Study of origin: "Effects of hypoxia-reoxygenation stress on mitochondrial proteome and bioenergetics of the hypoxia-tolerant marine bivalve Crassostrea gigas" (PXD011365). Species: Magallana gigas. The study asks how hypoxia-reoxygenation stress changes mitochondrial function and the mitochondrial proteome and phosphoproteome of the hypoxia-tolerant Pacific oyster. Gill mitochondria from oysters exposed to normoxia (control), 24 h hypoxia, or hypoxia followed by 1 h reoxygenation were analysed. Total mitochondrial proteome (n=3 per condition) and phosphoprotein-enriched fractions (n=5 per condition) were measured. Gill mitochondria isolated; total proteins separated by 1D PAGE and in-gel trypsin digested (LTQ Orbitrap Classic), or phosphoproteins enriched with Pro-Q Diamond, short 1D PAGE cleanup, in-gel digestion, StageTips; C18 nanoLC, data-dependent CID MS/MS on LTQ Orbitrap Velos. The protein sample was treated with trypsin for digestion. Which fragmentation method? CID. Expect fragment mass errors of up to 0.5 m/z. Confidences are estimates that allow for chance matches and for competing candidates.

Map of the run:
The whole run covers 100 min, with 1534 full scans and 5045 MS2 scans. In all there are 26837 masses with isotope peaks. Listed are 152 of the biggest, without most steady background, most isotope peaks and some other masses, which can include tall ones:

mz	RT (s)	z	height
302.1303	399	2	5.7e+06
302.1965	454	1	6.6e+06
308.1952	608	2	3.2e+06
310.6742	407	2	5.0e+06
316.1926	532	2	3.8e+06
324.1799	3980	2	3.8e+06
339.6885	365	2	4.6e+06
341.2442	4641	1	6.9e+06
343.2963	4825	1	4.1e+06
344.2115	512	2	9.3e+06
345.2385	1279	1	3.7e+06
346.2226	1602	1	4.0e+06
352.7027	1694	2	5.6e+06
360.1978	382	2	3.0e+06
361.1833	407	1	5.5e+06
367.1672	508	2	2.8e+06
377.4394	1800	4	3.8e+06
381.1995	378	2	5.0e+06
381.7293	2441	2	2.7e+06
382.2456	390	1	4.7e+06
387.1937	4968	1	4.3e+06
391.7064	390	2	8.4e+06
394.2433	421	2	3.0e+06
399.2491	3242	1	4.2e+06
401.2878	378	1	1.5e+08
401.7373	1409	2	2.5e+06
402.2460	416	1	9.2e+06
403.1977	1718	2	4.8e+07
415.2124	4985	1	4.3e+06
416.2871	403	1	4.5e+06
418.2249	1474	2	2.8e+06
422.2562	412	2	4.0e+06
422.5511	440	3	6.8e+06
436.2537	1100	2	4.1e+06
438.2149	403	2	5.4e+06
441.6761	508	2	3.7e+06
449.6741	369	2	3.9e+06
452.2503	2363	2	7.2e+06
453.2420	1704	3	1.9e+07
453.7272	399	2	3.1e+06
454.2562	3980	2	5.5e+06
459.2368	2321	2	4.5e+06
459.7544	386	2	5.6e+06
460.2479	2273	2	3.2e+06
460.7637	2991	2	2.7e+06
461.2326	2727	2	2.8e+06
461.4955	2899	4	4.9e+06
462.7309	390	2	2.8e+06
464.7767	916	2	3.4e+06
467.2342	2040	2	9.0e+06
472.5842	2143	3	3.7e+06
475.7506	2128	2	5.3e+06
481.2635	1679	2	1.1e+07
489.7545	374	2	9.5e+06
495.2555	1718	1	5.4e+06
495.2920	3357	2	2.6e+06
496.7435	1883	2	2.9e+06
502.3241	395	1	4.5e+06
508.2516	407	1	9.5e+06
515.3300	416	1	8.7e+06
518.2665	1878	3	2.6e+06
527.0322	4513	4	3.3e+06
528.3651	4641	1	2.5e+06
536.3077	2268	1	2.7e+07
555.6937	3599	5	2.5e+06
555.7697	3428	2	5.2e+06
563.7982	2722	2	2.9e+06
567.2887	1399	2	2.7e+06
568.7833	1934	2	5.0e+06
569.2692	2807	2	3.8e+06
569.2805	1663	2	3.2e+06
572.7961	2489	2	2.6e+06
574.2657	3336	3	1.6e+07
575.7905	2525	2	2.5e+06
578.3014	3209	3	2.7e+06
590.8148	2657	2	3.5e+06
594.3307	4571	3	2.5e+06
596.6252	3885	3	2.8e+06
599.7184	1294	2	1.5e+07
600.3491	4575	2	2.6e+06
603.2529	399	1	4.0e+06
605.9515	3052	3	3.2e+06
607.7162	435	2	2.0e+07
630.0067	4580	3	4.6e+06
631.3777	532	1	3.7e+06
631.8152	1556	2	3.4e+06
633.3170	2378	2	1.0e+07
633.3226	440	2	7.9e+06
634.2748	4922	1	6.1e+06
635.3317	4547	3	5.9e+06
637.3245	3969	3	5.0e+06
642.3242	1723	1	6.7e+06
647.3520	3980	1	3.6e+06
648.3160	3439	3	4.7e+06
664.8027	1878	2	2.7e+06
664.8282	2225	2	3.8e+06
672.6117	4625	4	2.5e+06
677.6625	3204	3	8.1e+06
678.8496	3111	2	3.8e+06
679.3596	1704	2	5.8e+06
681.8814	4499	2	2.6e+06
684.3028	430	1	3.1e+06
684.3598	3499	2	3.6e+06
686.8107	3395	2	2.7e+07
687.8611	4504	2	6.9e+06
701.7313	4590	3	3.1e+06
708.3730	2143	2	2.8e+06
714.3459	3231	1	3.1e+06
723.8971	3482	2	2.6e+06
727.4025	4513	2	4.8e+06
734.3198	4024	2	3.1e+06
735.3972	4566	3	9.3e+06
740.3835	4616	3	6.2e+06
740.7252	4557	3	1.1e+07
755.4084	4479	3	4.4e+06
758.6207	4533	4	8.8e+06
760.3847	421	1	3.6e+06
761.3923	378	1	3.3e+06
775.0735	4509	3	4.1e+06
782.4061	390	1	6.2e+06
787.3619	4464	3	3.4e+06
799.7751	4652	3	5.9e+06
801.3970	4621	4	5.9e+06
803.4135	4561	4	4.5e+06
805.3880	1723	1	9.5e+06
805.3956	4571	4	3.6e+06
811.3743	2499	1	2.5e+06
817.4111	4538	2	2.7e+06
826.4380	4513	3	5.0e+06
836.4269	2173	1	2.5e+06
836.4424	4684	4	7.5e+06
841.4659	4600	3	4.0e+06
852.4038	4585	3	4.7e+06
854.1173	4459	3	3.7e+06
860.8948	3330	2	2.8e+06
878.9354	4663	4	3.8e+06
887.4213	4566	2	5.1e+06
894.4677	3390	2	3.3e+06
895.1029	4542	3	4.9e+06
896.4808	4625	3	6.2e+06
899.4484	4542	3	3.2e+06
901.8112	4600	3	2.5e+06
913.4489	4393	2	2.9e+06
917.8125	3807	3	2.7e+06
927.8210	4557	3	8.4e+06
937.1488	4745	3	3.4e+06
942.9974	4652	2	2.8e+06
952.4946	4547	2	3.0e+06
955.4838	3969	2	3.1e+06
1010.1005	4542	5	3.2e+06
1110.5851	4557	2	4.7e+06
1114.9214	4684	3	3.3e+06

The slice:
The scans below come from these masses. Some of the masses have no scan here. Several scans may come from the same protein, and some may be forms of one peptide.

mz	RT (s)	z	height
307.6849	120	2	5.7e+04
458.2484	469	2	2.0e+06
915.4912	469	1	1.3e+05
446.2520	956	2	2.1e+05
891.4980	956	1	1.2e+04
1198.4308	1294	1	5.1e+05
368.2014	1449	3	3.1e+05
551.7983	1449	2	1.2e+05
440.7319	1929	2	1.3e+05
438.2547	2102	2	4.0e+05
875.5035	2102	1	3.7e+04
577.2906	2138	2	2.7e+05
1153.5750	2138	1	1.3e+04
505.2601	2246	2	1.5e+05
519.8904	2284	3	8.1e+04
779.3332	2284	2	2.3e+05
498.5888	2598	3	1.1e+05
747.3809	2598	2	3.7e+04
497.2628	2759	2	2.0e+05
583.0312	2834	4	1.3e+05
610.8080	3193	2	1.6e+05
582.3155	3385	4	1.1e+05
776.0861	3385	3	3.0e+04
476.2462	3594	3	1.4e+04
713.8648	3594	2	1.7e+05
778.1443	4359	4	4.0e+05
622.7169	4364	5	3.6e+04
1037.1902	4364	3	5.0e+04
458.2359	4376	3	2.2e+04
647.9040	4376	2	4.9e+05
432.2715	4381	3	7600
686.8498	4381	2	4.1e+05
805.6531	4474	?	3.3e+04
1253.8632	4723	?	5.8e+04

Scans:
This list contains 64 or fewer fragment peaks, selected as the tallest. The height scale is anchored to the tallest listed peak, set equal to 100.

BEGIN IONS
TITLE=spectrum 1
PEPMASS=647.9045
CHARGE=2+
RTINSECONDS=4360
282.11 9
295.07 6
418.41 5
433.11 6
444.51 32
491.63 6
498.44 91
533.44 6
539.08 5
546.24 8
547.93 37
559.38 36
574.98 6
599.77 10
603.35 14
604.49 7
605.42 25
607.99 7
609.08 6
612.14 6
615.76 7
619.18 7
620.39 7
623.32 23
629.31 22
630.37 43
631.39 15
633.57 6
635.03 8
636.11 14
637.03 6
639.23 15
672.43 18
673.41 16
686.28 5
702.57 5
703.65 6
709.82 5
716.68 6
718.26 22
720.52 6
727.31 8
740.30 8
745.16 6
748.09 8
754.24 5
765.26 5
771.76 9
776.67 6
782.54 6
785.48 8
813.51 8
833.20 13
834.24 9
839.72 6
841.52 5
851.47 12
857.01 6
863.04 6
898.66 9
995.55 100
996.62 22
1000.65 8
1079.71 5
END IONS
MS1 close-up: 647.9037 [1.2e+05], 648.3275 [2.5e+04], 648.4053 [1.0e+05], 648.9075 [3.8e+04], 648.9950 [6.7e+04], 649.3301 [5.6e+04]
Fragment annotation: 444.51 y4, 559.38 y5 +D, 672.43 y6 +L, 785.48 y7 +L, 898.66 y8 +L, 995.55 y9 +P, 498.44 y9++, 547.93 y10++ +V, 623.32 b6, 851.47 b8 +LD, 282.11 b3-H2O, 605.42 b6-H2O, 639.23 parent-H2O++, 996.62 y9 iso1
Top hit: ISVPLLLDPSIK (confidence 99%)
Protein: Uncharacterized protein (A0A8W8MJQ9, Magallana gigas)

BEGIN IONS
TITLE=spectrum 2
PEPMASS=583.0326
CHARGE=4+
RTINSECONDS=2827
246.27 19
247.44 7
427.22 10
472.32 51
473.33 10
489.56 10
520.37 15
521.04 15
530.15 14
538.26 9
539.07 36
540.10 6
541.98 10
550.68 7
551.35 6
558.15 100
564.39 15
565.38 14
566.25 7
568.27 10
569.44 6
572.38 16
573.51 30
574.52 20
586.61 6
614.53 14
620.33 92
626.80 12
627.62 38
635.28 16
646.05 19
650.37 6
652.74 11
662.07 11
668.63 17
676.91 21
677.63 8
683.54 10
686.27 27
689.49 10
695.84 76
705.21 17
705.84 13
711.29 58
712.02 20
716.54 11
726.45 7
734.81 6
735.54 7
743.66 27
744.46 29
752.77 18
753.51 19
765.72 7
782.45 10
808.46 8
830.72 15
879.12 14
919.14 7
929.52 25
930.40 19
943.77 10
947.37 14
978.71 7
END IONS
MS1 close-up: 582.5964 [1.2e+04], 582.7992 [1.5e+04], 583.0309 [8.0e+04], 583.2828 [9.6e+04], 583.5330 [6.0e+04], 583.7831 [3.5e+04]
Fragment annotation: no ion series assigned
Top hit: not identified

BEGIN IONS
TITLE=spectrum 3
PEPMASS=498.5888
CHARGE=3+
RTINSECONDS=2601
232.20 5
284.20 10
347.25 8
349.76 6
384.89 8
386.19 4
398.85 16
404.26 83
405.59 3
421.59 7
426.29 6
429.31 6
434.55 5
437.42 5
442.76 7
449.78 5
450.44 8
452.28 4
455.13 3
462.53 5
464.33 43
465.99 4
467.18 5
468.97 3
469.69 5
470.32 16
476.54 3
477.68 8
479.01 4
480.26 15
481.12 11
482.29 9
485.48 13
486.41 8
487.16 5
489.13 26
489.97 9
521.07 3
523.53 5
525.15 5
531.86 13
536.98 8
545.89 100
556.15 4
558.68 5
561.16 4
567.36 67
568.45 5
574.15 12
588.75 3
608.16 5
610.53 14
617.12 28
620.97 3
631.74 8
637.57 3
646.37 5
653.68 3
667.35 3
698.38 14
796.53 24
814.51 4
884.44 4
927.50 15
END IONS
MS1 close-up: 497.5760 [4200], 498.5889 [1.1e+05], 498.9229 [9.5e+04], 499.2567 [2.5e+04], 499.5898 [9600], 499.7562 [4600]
Fragment annotation: 232.20 y2 +GR, 347.25 y3 +D, 404.26 y4 +G, 567.36 y5 +Y, 284.20 y5++, 698.38 y6 +M, 349.76 y6++, 884.44 y8 +GE, 442.76 y8++, 610.53 b5, 796.53 b7 +GE, 398.85 b7++, 927.50 b8 +M, 464.33 b8++, 545.89 b9++ +Y, 631.74 b11++ +GD, 536.98 b9-H2O++, 568.45 y5 iso1
Top hit: RQVLIGEMYGDGR (confidence 99%)
Protein: Complex 1 LYR protein domain-containing protein (A0A8W8K7J8, Magallana gigas)

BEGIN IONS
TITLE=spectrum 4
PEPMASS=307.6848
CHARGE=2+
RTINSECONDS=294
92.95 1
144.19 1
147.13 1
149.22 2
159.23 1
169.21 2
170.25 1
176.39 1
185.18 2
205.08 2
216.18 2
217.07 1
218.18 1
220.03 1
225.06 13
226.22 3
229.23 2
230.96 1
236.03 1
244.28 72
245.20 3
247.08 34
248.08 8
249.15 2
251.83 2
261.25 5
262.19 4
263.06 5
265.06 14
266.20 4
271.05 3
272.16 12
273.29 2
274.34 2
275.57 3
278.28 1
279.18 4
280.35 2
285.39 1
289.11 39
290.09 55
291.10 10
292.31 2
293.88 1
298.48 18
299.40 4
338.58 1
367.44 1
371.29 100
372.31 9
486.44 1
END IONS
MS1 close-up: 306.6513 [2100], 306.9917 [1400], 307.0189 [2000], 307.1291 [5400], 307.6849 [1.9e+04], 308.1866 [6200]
Fragment annotation: no ion series assigned
Top hit: no confident match

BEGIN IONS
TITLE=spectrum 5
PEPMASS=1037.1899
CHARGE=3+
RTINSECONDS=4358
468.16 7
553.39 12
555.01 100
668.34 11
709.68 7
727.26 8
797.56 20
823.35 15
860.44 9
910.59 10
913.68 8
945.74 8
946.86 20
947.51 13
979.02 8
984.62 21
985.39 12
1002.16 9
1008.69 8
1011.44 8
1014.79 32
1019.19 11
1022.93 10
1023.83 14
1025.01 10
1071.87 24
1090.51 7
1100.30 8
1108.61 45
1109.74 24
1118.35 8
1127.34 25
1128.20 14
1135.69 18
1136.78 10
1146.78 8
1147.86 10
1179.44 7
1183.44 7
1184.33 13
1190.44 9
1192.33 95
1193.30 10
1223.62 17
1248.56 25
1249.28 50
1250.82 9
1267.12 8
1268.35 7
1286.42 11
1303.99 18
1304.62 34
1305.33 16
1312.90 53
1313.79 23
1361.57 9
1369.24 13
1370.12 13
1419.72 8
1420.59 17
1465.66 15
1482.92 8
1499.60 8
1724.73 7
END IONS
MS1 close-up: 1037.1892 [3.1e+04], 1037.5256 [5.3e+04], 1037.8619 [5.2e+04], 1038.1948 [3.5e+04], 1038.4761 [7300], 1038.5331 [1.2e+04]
Fragment annotation: 553.39 y4, 668.34 y5 +D, 797.56 y6 +E, 910.59 y7 +I, 1011.44 y8 +T, 1108.61 y9 +P, 555.01 y9++, 1223.62 y10 +D, 1014.79 y16++, 1071.87 y17++ +N, 1135.69 y18++ +Q, 1192.33 y19++ +I, 1248.56 y20++ +L, 1312.90 y21++ +Q, 1369.24 y22++ +I, 1419.72 y23++ +T, 946.86 y23+++, 984.62 y24+++ +L, 727.26 b7, 1465.66 b13, 1090.51 y9-H2O, 823.35 y13++ or b8-NH3, 1109.74 y9 iso1
Top hit: SALTIQLIQNHFVEEYDPTIEDSYRK (confidence 99%)
Protein: small monomeric GTPase (A0A8W8N2Q5, Magallana gigas)

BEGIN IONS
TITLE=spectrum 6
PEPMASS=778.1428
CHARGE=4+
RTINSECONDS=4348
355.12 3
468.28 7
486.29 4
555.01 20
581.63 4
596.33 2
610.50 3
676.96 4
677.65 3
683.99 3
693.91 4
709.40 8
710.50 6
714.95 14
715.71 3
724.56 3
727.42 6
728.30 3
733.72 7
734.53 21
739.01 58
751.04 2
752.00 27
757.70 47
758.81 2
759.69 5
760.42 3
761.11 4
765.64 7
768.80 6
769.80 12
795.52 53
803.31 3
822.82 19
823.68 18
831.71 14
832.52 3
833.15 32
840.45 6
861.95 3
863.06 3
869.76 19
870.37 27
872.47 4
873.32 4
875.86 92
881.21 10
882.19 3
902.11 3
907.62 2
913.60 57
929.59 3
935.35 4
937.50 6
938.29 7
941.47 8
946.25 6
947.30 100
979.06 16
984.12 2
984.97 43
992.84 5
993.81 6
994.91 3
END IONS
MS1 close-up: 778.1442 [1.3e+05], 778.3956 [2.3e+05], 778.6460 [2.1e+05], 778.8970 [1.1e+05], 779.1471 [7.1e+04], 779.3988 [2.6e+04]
Same neutral mass as scan 5, at another charge and at about the same time. Shared peaks include scan 5's b7, y9++, y23+++ and y24+++.
Fragment annotation: 555.01 y9++, 822.82 y13++, 872.47 y14++ +V, 714.95 y17+++ +NHF, 757.70 y18+++ +Q, 795.52 y19+++ +I, 833.15 y20+++ +L, 875.86 y21+++ +Q, 913.60 y22+++ +I, 947.30 y23+++ +T, 984.97 y24+++ +L, 486.29 b5, 727.42 b7 +QL, 840.45 b8 +I, 468.28 b5-H2O, 869.76 y21-H2O+++ or y21-NH3+++, 728.30 b7 iso1
Top hit: SALTIQLIQNHFVEEYDPTIEDSYRK (confidence 99%)
Protein: small monomeric GTPase (A0A8W8N2Q5, Magallana gigas)

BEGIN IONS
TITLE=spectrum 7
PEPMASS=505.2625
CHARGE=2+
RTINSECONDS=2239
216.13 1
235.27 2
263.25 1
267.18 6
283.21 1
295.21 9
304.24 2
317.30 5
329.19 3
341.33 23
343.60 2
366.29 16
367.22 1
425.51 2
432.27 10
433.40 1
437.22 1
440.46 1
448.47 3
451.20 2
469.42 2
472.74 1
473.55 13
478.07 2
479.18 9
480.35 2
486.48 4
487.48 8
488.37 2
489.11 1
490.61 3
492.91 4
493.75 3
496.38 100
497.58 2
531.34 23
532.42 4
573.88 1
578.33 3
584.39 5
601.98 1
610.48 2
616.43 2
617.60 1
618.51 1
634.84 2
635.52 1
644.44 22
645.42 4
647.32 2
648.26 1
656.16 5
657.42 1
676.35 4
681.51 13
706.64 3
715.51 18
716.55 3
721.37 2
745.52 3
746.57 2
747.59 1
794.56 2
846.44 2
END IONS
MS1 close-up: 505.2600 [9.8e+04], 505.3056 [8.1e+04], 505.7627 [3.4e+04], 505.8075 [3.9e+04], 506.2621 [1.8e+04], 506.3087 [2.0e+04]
Fragment annotation: 304.24 y2 +ER, 432.27 y3 +Q, 531.34 y4 +V, 644.44 y5 +I, 715.51 y6 +A, 295.21 b2 +M(+15.99)F, 366.29 b3 +A, 479.18 b4 +I, 578.33 b5 +V, 267.18 a2, 496.38 parent-H2O++, 367.22 b3 iso1, 433.40 y3 iso1, 480.35 b4 iso1, 532.42 y4 iso1, 645.42 y5 iso1, 716.55 y6 iso1
Top hit: M(+15.99)FAIVQER (confidence 95%)
Protein: Uncharacterized protein (CGI_10004011, K1Q4K0, Magallana gigas)

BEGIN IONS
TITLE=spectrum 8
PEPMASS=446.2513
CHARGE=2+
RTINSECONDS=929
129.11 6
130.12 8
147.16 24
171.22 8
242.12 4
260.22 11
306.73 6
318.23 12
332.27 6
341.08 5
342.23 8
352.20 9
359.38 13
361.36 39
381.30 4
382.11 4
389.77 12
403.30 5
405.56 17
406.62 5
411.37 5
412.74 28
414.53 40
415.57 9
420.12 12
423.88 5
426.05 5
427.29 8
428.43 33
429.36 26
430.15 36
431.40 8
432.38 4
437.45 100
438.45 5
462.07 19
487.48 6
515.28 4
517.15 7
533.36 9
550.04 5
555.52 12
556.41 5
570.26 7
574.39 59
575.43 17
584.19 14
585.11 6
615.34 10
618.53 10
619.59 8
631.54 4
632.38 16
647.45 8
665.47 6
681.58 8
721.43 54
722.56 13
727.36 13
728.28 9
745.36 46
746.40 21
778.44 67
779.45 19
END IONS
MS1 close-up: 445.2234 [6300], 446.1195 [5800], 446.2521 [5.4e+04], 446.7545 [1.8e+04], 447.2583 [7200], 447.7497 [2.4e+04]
Fragment annotation: 147.16 y1 +K, 260.22 y2 +I, 359.38 y3 +V, 487.48 y4 +Q, 574.39 y5 +S, 721.43 y6 +M(+15.99), 361.36 y6++, 778.44 y7 +G, 389.77 y7++, 171.22 b2 +IG, 318.23 b3 +M(+15.99), 533.36 b5 +SQ, 632.38 b6 +V, 745.36 b7 +I, 129.11 y1-H2O, 130.12 y1-NH3, 342.23 y3-NH3, 515.28 b5-H2O, 615.34 b6-NH3, 727.36 b7-H2O, 437.45 parent-H2O++, 575.43 y5 iso1, 722.56 y6 iso1, 746.40 b7 iso1, 779.45 y7 iso1
Top hit: IGM(+15.99)SQVIK (confidence 99%)
Protein: peptidylprolyl isomerase (A0A8W8KP66, Magallana gigas)

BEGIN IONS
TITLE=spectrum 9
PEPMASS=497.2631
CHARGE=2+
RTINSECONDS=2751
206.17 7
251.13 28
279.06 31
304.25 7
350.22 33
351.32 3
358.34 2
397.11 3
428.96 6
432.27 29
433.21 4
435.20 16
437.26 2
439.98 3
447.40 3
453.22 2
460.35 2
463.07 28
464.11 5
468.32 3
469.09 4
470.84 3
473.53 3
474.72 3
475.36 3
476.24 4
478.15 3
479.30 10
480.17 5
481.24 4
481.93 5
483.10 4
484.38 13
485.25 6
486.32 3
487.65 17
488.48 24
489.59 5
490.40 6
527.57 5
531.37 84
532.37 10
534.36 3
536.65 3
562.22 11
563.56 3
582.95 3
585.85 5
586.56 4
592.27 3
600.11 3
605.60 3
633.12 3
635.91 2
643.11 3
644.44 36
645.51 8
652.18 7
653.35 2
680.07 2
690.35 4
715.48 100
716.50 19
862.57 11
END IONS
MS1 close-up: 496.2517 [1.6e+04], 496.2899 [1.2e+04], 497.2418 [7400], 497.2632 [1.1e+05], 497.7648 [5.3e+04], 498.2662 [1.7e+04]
Against scan 7, this peptide measures about 16.00 Da lighter. Shared peaks include that scan's y2, y3, y4, y5 and y6. Shifted by that mass: that scan's b2 to 279.06, b3 to 350.22, b5 to 562.22.
Fragment annotation: 304.25 y2 +ER, 432.27 y3 +Q, 531.37 y4 +V, 644.44 y5 +I, 715.48 y6 +A, 862.57 y7 +F, 279.06 b2 +MF, 350.22 b3 +A, 562.22 b5 +IV, 690.35 b6 +Q, 251.13 a2, 534.36 a5, 488.48 parent-H2O++, 351.32 b3 iso1, 433.21 y3 iso1, 532.37 y4 iso1, 645.51 y5 iso1, 716.50 y6 iso1
Top hit: MFAIVQER (confidence 99%)
Protein: Uncharacterized protein (CGI_10004011, K1Q4K0, Magallana gigas)

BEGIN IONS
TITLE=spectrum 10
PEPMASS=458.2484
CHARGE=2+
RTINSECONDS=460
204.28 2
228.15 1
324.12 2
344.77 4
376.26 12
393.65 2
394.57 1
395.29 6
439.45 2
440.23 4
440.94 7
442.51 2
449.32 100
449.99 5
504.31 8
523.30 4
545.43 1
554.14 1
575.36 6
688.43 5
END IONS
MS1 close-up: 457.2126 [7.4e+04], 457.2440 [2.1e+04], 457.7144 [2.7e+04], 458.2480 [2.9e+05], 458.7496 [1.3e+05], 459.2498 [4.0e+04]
Fragment annotation: 204.28 y2 +GK, 376.26 y4 +GD, 504.31 y5 +Q, 575.36 y6 +A, 688.43 y7 +L, 344.77 y7++, 228.15 b2 +QV, 324.12 b3-NH3, 395.29 b4-NH3, 523.30 b5-NH3, 449.32 parent-H2O++
Top hit: QVLAQGDGK (confidence 99%)
Protein: peptidylprolyl isomerase (A0A8W8KP66, Magallana gigas)

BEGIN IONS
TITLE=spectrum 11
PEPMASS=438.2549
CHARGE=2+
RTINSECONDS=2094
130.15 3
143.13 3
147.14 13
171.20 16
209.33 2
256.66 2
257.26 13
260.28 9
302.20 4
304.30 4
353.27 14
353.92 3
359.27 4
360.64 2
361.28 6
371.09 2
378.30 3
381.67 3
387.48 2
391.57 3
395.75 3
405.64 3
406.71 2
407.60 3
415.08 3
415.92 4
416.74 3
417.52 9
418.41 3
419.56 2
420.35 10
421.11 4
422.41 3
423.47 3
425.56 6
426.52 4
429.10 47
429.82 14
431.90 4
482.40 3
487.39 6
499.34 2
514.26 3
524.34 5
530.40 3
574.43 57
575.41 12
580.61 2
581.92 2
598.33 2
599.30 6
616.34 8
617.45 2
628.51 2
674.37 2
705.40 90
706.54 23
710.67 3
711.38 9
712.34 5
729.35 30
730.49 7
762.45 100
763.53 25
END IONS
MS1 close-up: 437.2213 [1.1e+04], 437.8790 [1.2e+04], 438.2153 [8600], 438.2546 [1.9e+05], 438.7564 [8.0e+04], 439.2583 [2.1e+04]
Relative to scan 8, this peptide measures about 15.99 Da lighter. Recurring here: scan 8's b2, y1, y2, y3, y4 and y5. Shifted by that mass, divided by the ion's charge: that scan's b3 to 302.20, b6 to 616.34, b7 to 729.35, y6 to 705.40, y6++ to 353.27.
Fragment annotation: 147.14 y1 +K, 260.28 y2 +I, 359.27 y3 +V, 487.39 y4 +Q, 574.43 y5 +S, 705.40 y6 +M, 353.27 y6++, 762.45 y7 +G, 171.20 b2 +IG, 302.20 b3 +M, 616.34 b6 +SQV, 729.35 b7 +I, 130.15 y1-NH3, 499.34 b5-H2O, 598.33 b6-H2O, 599.30 b6-NH3, 711.38 b7-H2O, 143.13 a2, 429.10 parent-H2O++, 575.41 y5 iso1, 617.45 b6 iso1, 706.54 y6 iso1, 730.49 b7 iso1, 763.53 y7 iso1
Top hit: IGMSQVIK (confidence 99%)
Protein: peptidylprolyl isomerase (A0A8W8KP66, Magallana gigas)

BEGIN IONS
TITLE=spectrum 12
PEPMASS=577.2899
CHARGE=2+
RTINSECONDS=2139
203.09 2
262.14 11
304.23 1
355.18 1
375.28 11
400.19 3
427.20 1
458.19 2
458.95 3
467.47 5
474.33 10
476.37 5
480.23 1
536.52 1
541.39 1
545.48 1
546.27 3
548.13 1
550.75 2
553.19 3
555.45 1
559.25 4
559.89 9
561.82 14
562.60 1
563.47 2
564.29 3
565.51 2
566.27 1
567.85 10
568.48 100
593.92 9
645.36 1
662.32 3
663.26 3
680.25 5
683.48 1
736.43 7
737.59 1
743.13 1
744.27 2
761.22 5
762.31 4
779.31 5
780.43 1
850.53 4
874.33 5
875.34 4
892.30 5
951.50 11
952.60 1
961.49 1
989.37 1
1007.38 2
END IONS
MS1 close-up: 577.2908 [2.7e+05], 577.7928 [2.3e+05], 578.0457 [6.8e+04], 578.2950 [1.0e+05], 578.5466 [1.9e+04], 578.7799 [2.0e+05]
Fragment annotation: 262.14 y2 +DK, 375.28 y3 +I, 474.33 y4 +V, 736.43 y6 +YV, 850.53 y7 +N, 951.50 y8 +T, 476.37 y8++, 203.09 b2 +SD, 680.25 b6, 779.31 b7 +V, 892.30 b8 +I, 400.19 b4-H2O, 564.29 b5-NH3, 662.32 b6-H2O, 663.26 b6-NH3, 874.33 b8-H2O, 553.19 a5, 568.48 parent-H2O++, 737.59 y6 iso1, 780.43 b7 iso1, 952.60 y8 iso1
Top hit: SDTNYVVIDK (confidence 99%)
Protein: MD-2-related lipid-recognition domain-containing protein (CGI_10023300, K1RHT2, Magallana gigas)

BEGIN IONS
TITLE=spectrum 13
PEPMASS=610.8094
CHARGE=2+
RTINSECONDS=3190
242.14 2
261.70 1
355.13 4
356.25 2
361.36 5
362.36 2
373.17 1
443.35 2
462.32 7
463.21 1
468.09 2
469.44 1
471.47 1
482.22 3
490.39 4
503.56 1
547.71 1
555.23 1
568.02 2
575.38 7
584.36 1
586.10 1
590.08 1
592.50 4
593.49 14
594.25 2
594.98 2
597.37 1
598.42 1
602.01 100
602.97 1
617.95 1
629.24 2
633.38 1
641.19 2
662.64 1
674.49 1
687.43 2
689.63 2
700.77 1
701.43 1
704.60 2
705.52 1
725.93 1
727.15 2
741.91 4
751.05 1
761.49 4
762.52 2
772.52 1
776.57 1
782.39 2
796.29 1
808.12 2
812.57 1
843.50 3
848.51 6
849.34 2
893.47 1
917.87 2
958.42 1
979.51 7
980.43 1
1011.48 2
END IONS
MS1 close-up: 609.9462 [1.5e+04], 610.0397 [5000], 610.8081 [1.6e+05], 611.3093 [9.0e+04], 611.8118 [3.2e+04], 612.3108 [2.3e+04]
Fragment annotation: 361.36 y2 +WR, 462.32 y3 +T, 575.38 y4 +L, 761.49 y6 +GE, 848.51 y7 +S, 979.51 y8 +M, 490.39 y8++, 355.13 b3-H2O, 443.35 b4-NH3, 629.24 b6-NH3, 843.50 b8-NH3, 602.01 parent-H2O++, 463.21 y3 iso1, 762.52 y6 iso1, 849.34 y7 iso1, 980.43 y8 iso1
Top hit: QIMSGELTWR (confidence 99%)
Protein: NADH dehydrogenase [ubiquinone] 1 beta subcomplex subunit 4 (A0A8W8J6W2, Magallana gigas)

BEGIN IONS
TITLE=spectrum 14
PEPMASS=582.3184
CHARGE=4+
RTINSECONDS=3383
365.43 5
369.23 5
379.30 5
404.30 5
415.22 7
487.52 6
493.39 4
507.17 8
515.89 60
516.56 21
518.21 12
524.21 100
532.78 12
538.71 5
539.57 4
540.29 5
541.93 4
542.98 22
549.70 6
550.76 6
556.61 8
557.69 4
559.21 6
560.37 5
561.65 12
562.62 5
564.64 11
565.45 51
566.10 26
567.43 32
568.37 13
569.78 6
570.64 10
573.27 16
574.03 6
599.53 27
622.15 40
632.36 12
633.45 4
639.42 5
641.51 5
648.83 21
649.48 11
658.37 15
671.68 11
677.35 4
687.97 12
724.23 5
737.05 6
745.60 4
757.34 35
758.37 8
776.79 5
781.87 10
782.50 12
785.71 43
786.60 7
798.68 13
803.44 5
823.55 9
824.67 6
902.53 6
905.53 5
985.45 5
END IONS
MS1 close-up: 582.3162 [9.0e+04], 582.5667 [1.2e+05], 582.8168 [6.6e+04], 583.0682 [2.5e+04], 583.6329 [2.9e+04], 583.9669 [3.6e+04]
Fragment annotation: 404.30 y3 +QTR, 632.36 y5 +DL, 515.89 y9++, 565.45 y10++ +V, 622.15 y11++ +L, 671.68 y12++ +V, 785.71 y14++ +PM, 524.21 y14+++, 658.37 b6, 757.34 b7 +V, 985.45 b9 +PM, 542.98 b10++ +V, 599.53 b11++ +L, 648.83 b12++ +V, 677.35 b13++ +G, 798.68 b15++ +NK, 532.78 b15+++, 905.53 b17++ +VD, 633.45 y5 iso1, 758.37 b7 iso1
Top hit: VKDADEVPMVLVGNKVDLQTR (confidence 99%)
Protein: small monomeric GTPase (A0A8W8N2Q5, Magallana gigas)

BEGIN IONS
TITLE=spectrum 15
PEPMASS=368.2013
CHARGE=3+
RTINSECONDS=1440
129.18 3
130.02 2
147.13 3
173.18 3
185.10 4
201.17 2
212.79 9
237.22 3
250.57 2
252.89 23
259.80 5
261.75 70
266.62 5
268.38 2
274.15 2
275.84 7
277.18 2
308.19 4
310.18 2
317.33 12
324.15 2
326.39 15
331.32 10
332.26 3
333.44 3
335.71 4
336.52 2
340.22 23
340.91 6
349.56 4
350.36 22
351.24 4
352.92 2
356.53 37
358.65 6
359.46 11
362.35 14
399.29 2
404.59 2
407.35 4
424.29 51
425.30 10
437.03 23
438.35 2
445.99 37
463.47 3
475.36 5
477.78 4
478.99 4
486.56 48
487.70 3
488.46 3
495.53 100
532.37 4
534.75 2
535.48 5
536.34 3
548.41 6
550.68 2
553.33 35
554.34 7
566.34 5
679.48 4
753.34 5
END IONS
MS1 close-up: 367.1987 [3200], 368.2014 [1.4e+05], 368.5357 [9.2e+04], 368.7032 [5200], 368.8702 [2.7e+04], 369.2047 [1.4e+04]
Fragment annotation: 147.13 y1 +K, 424.29 y3 +YN, 212.79 y3++, 553.33 y4 +E, 753.34 y6 +SL, 445.99 y7++ +H, 495.53 y8++ +V, 350.36 b3 +LVH, 679.48 b6 +SLE, 340.22 b6++, 331.32 b6-H2O++, 437.03 y7-H2O++ or b4, 362.35 parent-H2O+++, 351.24 b3 iso1, 425.30 y3 iso1, 554.34 y4 iso1
Top hit: LVHSLEYNK (confidence 99%)
Protein: MD-2-related lipid-recognition domain-containing protein (CGI_10023300, K1RHT2, Magallana gigas)

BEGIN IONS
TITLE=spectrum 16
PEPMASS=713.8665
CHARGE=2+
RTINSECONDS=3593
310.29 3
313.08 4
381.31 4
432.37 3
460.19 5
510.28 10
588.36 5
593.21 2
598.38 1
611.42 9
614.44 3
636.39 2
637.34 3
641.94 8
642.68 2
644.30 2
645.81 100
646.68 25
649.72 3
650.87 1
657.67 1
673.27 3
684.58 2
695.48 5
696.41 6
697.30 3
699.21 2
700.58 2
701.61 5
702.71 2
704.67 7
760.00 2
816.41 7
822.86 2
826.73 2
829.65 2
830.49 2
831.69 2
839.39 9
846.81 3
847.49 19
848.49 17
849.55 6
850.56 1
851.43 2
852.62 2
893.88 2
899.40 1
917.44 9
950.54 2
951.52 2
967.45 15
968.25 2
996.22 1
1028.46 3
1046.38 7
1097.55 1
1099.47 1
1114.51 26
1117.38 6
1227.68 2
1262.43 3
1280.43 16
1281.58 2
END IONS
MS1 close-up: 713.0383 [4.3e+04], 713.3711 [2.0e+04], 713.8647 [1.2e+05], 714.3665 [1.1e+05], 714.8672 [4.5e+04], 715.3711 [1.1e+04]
Fragment annotation: 310.29 y2 +YK, 381.31 y3 +A, 510.28 y4 +E, 611.42 y5 +T, 839.39 y7 +EV, 967.45 y8 +Q, 1114.51 y9 +F, 1227.68 y10 +I, 614.44 y10++, 649.72 y11++ +A, 313.08 b4, 460.19 b5 +F, 588.36 b6 +Q, 816.41 b8 +EV, 917.44 b9 +T, 1046.38 b10 +E, 1117.38 b11 +A, 1280.43 b12 +Y, 1028.46 b10-H2O, 432.37 a5, 968.25 y8 iso1
Top hit: GAAIFQEVTEAYK (confidence 99%)
Protein: J domain-containing protein (A0A8W8K1M0, Magallana gigas)

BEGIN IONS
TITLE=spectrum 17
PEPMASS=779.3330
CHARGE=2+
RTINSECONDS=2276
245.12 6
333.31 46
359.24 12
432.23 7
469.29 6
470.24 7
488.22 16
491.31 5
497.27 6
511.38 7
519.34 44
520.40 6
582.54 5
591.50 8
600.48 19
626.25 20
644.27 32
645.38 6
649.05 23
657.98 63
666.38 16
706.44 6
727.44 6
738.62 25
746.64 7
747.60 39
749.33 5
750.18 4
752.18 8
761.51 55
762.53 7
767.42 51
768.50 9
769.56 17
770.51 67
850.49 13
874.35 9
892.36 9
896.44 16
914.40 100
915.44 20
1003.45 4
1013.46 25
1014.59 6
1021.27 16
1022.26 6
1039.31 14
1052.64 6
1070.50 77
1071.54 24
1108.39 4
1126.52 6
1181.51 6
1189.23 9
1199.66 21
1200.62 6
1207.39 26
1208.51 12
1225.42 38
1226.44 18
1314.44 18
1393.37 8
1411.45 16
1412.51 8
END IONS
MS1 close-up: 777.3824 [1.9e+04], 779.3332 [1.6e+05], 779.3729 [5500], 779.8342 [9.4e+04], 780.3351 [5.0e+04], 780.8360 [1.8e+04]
Fragment annotation: 333.31 y3 +GEK, 432.23 y4 +V, 519.34 y5 +S, 666.38 y6 +M(+15.99), 767.42 y7 +T, 914.40 y8 +M(+15.99), 1013.46 y9 +V, 1070.50 y10 +G, 1199.66 y11 +E, 600.48 y11++, 1314.44 y12 +D, 657.98 y12++, 359.24 b3 +GWD, 488.22 b4 +E, 644.27 b6 +GV, 892.36 b8 +M(+15.99)T, 1039.31 b9 +M(+15.99), 1126.52 b10 +S, 1225.42 b11 +V, 1411.45 b13 +GE, 749.33 y7-H2O, 896.44 y8-H2O, 1052.64 y10-H2O, 1181.51 y11-H2O, 470.24 b4-H2O, 626.25 b6-H2O, 874.35 b8-H2O, 1021.27 b9-H2O, 1108.39 b10-H2O, 1207.39 b11-H2O, 1393.37 b13-H2O, 770.51 parent-H2O++, 520.40 y5 iso1, 645.38 b6 iso1, 768.50 y7 iso1, 915.44 y8 iso1, 1014.59 y9 iso1, 1022.26 b9-H2O iso1, 1071.54 y10 iso1, 1200.62 y11 iso1, 1208.51 b11-H2O iso1, 1226.44 b11 iso1, 1412.51 b13 iso1
Top hit: GWDEGVM(+15.99)TM(+15.99)SVGEK (confidence 99%)
Protein: peptidylprolyl isomerase (A0A8W8KP66, Magallana gigas)

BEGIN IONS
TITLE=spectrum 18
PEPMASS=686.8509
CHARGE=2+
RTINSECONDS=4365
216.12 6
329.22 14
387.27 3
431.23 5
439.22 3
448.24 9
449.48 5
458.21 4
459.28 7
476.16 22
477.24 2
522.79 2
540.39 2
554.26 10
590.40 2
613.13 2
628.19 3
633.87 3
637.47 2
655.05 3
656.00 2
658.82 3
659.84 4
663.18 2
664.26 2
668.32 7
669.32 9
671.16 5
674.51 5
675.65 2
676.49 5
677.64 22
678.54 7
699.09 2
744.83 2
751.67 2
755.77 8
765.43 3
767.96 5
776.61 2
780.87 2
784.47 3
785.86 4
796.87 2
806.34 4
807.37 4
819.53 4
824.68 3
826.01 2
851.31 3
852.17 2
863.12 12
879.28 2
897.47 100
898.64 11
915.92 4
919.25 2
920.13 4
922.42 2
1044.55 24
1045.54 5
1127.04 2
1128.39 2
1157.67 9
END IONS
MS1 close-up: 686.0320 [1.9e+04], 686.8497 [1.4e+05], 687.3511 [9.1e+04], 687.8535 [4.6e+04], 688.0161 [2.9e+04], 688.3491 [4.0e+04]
Fragment annotation: 439.22 y3 +TYR, 554.26 y4 +D, 897.47 y7 +PFV, 1044.55 y8 +F, 522.79 y8++, 1157.67 y9 +L, 216.12 b2 +TN, 329.22 b3 +L, 476.16 b4 +F, 819.53 b7 +PFV, 458.21 b4-H2O, 459.28 b4-NH3, 448.24 a4, 677.64 parent-H2O++, 477.24 b4 iso1, 898.64 y7 iso1, 1045.54 y8 iso1
Top hit: TNLFPFVDTYR (confidence 98%)
Protein: Uncharacterized protein (A0A8W8MJQ9, Magallana gigas)

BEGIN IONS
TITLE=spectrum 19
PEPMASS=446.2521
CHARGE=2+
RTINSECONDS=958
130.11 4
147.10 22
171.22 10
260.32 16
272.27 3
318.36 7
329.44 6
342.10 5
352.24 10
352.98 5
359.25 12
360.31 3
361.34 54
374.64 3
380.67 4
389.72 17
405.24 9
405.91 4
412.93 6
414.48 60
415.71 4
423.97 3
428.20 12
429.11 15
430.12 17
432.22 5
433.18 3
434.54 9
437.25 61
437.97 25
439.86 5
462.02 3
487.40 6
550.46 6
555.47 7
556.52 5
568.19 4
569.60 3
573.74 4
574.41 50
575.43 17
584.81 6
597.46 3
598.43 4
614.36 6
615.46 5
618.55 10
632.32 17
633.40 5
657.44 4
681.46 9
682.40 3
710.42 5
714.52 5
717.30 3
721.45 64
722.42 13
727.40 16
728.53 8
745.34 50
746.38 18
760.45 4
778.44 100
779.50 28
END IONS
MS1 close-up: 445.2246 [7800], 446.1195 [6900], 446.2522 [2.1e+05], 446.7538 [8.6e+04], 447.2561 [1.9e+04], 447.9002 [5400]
The same precursor as scan 8 and at about the same time. The peaks in common include scan 8's y2, y3, y4, y5, y6, y6++, y7 and y7++.
Fragment annotation: 147.10 y1 +K, 260.32 y2 +I, 359.25 y3 +V, 487.40 y4 +Q, 574.41 y5 +S, 721.45 y6 +M(+15.99), 361.34 y6++, 778.44 y7 +G, 389.72 y7++, 171.22 b2 +IG, 405.24 b4 +M(+15.99)S, 632.32 b6 +QV, 745.34 b7 +I, 130.11 y1-NH3, 352.24 y6-H2O++, 760.45 y7-H2O, 614.36 b6-H2O, 727.40 b7-H2O, 437.25 parent-H2O++, 360.31 y3 iso1, 575.43 y5 iso1, 633.40 b6 iso1, 722.42 y6 iso1, 728.53 b7-H2O iso1, 746.38 b7 iso1, 779.50 y7 iso1
Top hit: IGM(+15.99)SQVIK (confidence 99%)
Protein: peptidylprolyl isomerase (A0A8W8KP66, Magallana gigas)

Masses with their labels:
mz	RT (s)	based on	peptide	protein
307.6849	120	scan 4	unknown	-
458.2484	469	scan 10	QVLAQGDGK	peptidylprolyl isomerase (A0A8W8KP66)
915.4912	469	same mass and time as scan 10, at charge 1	QVLAQGDGK	peptidylprolyl isomerase (A0A8W8KP66)
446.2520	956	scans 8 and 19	IGM(+15.99)SQVIK	peptidylprolyl isomerase (A0A8W8KP66)
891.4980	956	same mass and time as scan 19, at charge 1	IGM(+15.99)SQVIK	peptidylprolyl isomerase (A0A8W8KP66)
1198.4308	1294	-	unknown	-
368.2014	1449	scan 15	LVHSLEYNK	MD-2-related lipid-recognition domain-containing protein (K1RHT2)
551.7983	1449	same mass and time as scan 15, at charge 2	LVHSLEYNK	MD-2-related lipid-recognition domain-containing protein (K1RHT2)
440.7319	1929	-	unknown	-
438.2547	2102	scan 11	IGMSQVIK	peptidylprolyl isomerase (A0A8W8KP66)
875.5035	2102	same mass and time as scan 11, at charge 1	IGMSQVIK	peptidylprolyl isomerase (A0A8W8KP66)
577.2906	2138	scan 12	SDTNYVVIDK	MD-2-related lipid-recognition domain-containing protein (K1RHT2)
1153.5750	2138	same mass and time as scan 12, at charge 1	SDTNYVVIDK	MD-2-related lipid-recognition domain-containing protein (K1RHT2)
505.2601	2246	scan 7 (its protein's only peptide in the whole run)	M(+15.99)FAIVQER	Uncharacterized protein (K1Q4K0) (rests on one peptide)
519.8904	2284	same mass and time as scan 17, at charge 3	GWDEGVM(+15.99)TM(+15.99)SVGEK	peptidylprolyl isomerase (A0A8W8KP66)
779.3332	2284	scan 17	GWDEGVM(+15.99)TM(+15.99)SVGEK	peptidylprolyl isomerase (A0A8W8KP66)
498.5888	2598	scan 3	RQVLIGEMYGDGR	Complex 1 LYR protein domain-containing protein (A0A8W8K7J8)
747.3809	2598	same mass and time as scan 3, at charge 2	RQVLIGEMYGDGR	Complex 1 LYR protein domain-containing protein (A0A8W8K7J8)
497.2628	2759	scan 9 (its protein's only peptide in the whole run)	MFAIVQER	Uncharacterized protein (K1Q4K0) (rests on one peptide)
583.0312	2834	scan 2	unknown	-
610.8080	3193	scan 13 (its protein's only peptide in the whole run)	QIMSGELTWR	NADH dehydrogenase [ubiquinone] 1 beta subcomplex subunit 4 (A0A8W8J6W2) (rests on one peptide)
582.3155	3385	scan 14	VKDADEVPMVLVGNKVDLQTR	small monomeric GTPase (A0A8W8N2Q5)
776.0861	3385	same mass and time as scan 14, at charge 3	VKDADEVPMVLVGNKVDLQTR	small monomeric GTPase (A0A8W8N2Q5)
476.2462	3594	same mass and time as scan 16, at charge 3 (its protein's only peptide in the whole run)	GAAIFQEVTEAYK	J domain-containing protein (A0A8W8K1M0) (rests on one peptide)
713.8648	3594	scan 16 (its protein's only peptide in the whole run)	GAAIFQEVTEAYK	J domain-containing protein (A0A8W8K1M0) (rests on one peptide)
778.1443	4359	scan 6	SALTIQLIQNHFVEEYDPTIEDSYRK	small monomeric GTPase (A0A8W8N2Q5)
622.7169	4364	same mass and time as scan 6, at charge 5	SALTIQLIQNHFVEEYDPTIEDSYRK	small monomeric GTPase (A0A8W8N2Q5)
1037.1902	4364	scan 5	SALTIQLIQNHFVEEYDPTIEDSYRK	small monomeric GTPase (A0A8W8N2Q5)
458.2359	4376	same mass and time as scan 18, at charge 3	TNLFPFVDTYR	Uncharacterized protein (A0A8W8MJQ9)
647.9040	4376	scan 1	ISVPLLLDPSIK	Uncharacterized protein (A0A8W8MJQ9)
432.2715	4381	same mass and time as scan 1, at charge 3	ISVPLLLDPSIK	Uncharacterized protein (A0A8W8MJQ9)
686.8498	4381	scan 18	TNLFPFVDTYR	Uncharacterized protein (A0A8W8MJQ9)
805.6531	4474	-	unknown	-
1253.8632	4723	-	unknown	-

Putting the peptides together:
- Scans 1 and 18: 2 peptides of Uncharacterized protein (A0A8W8MJQ9, Magallana gigas). These scans cover residues 97-107 and 133-144 of its 166 residues.
- Scans 5, 6 and 14: 2 peptides of small monomeric GTPase (A0A8W8N2Q5, Magallana gigas). These scans cover residues 17-42 and 103-123 of its 184 residues.
- Scans 8, 10, 11, 17 and 19: 3 peptides of peptidylprolyl isomerase (A0A8W8KP66, Magallana gigas). These scans cover residues 6-14 and 51-72 of its 113 residues.
- Scans 12 and 15: 2 peptides of MD-2-related lipid-recognition domain-containing protein (CGI_10023300, K1RHT2, Magallana gigas). These scans cover residues 407-416 and 799-807 of its 843 residues.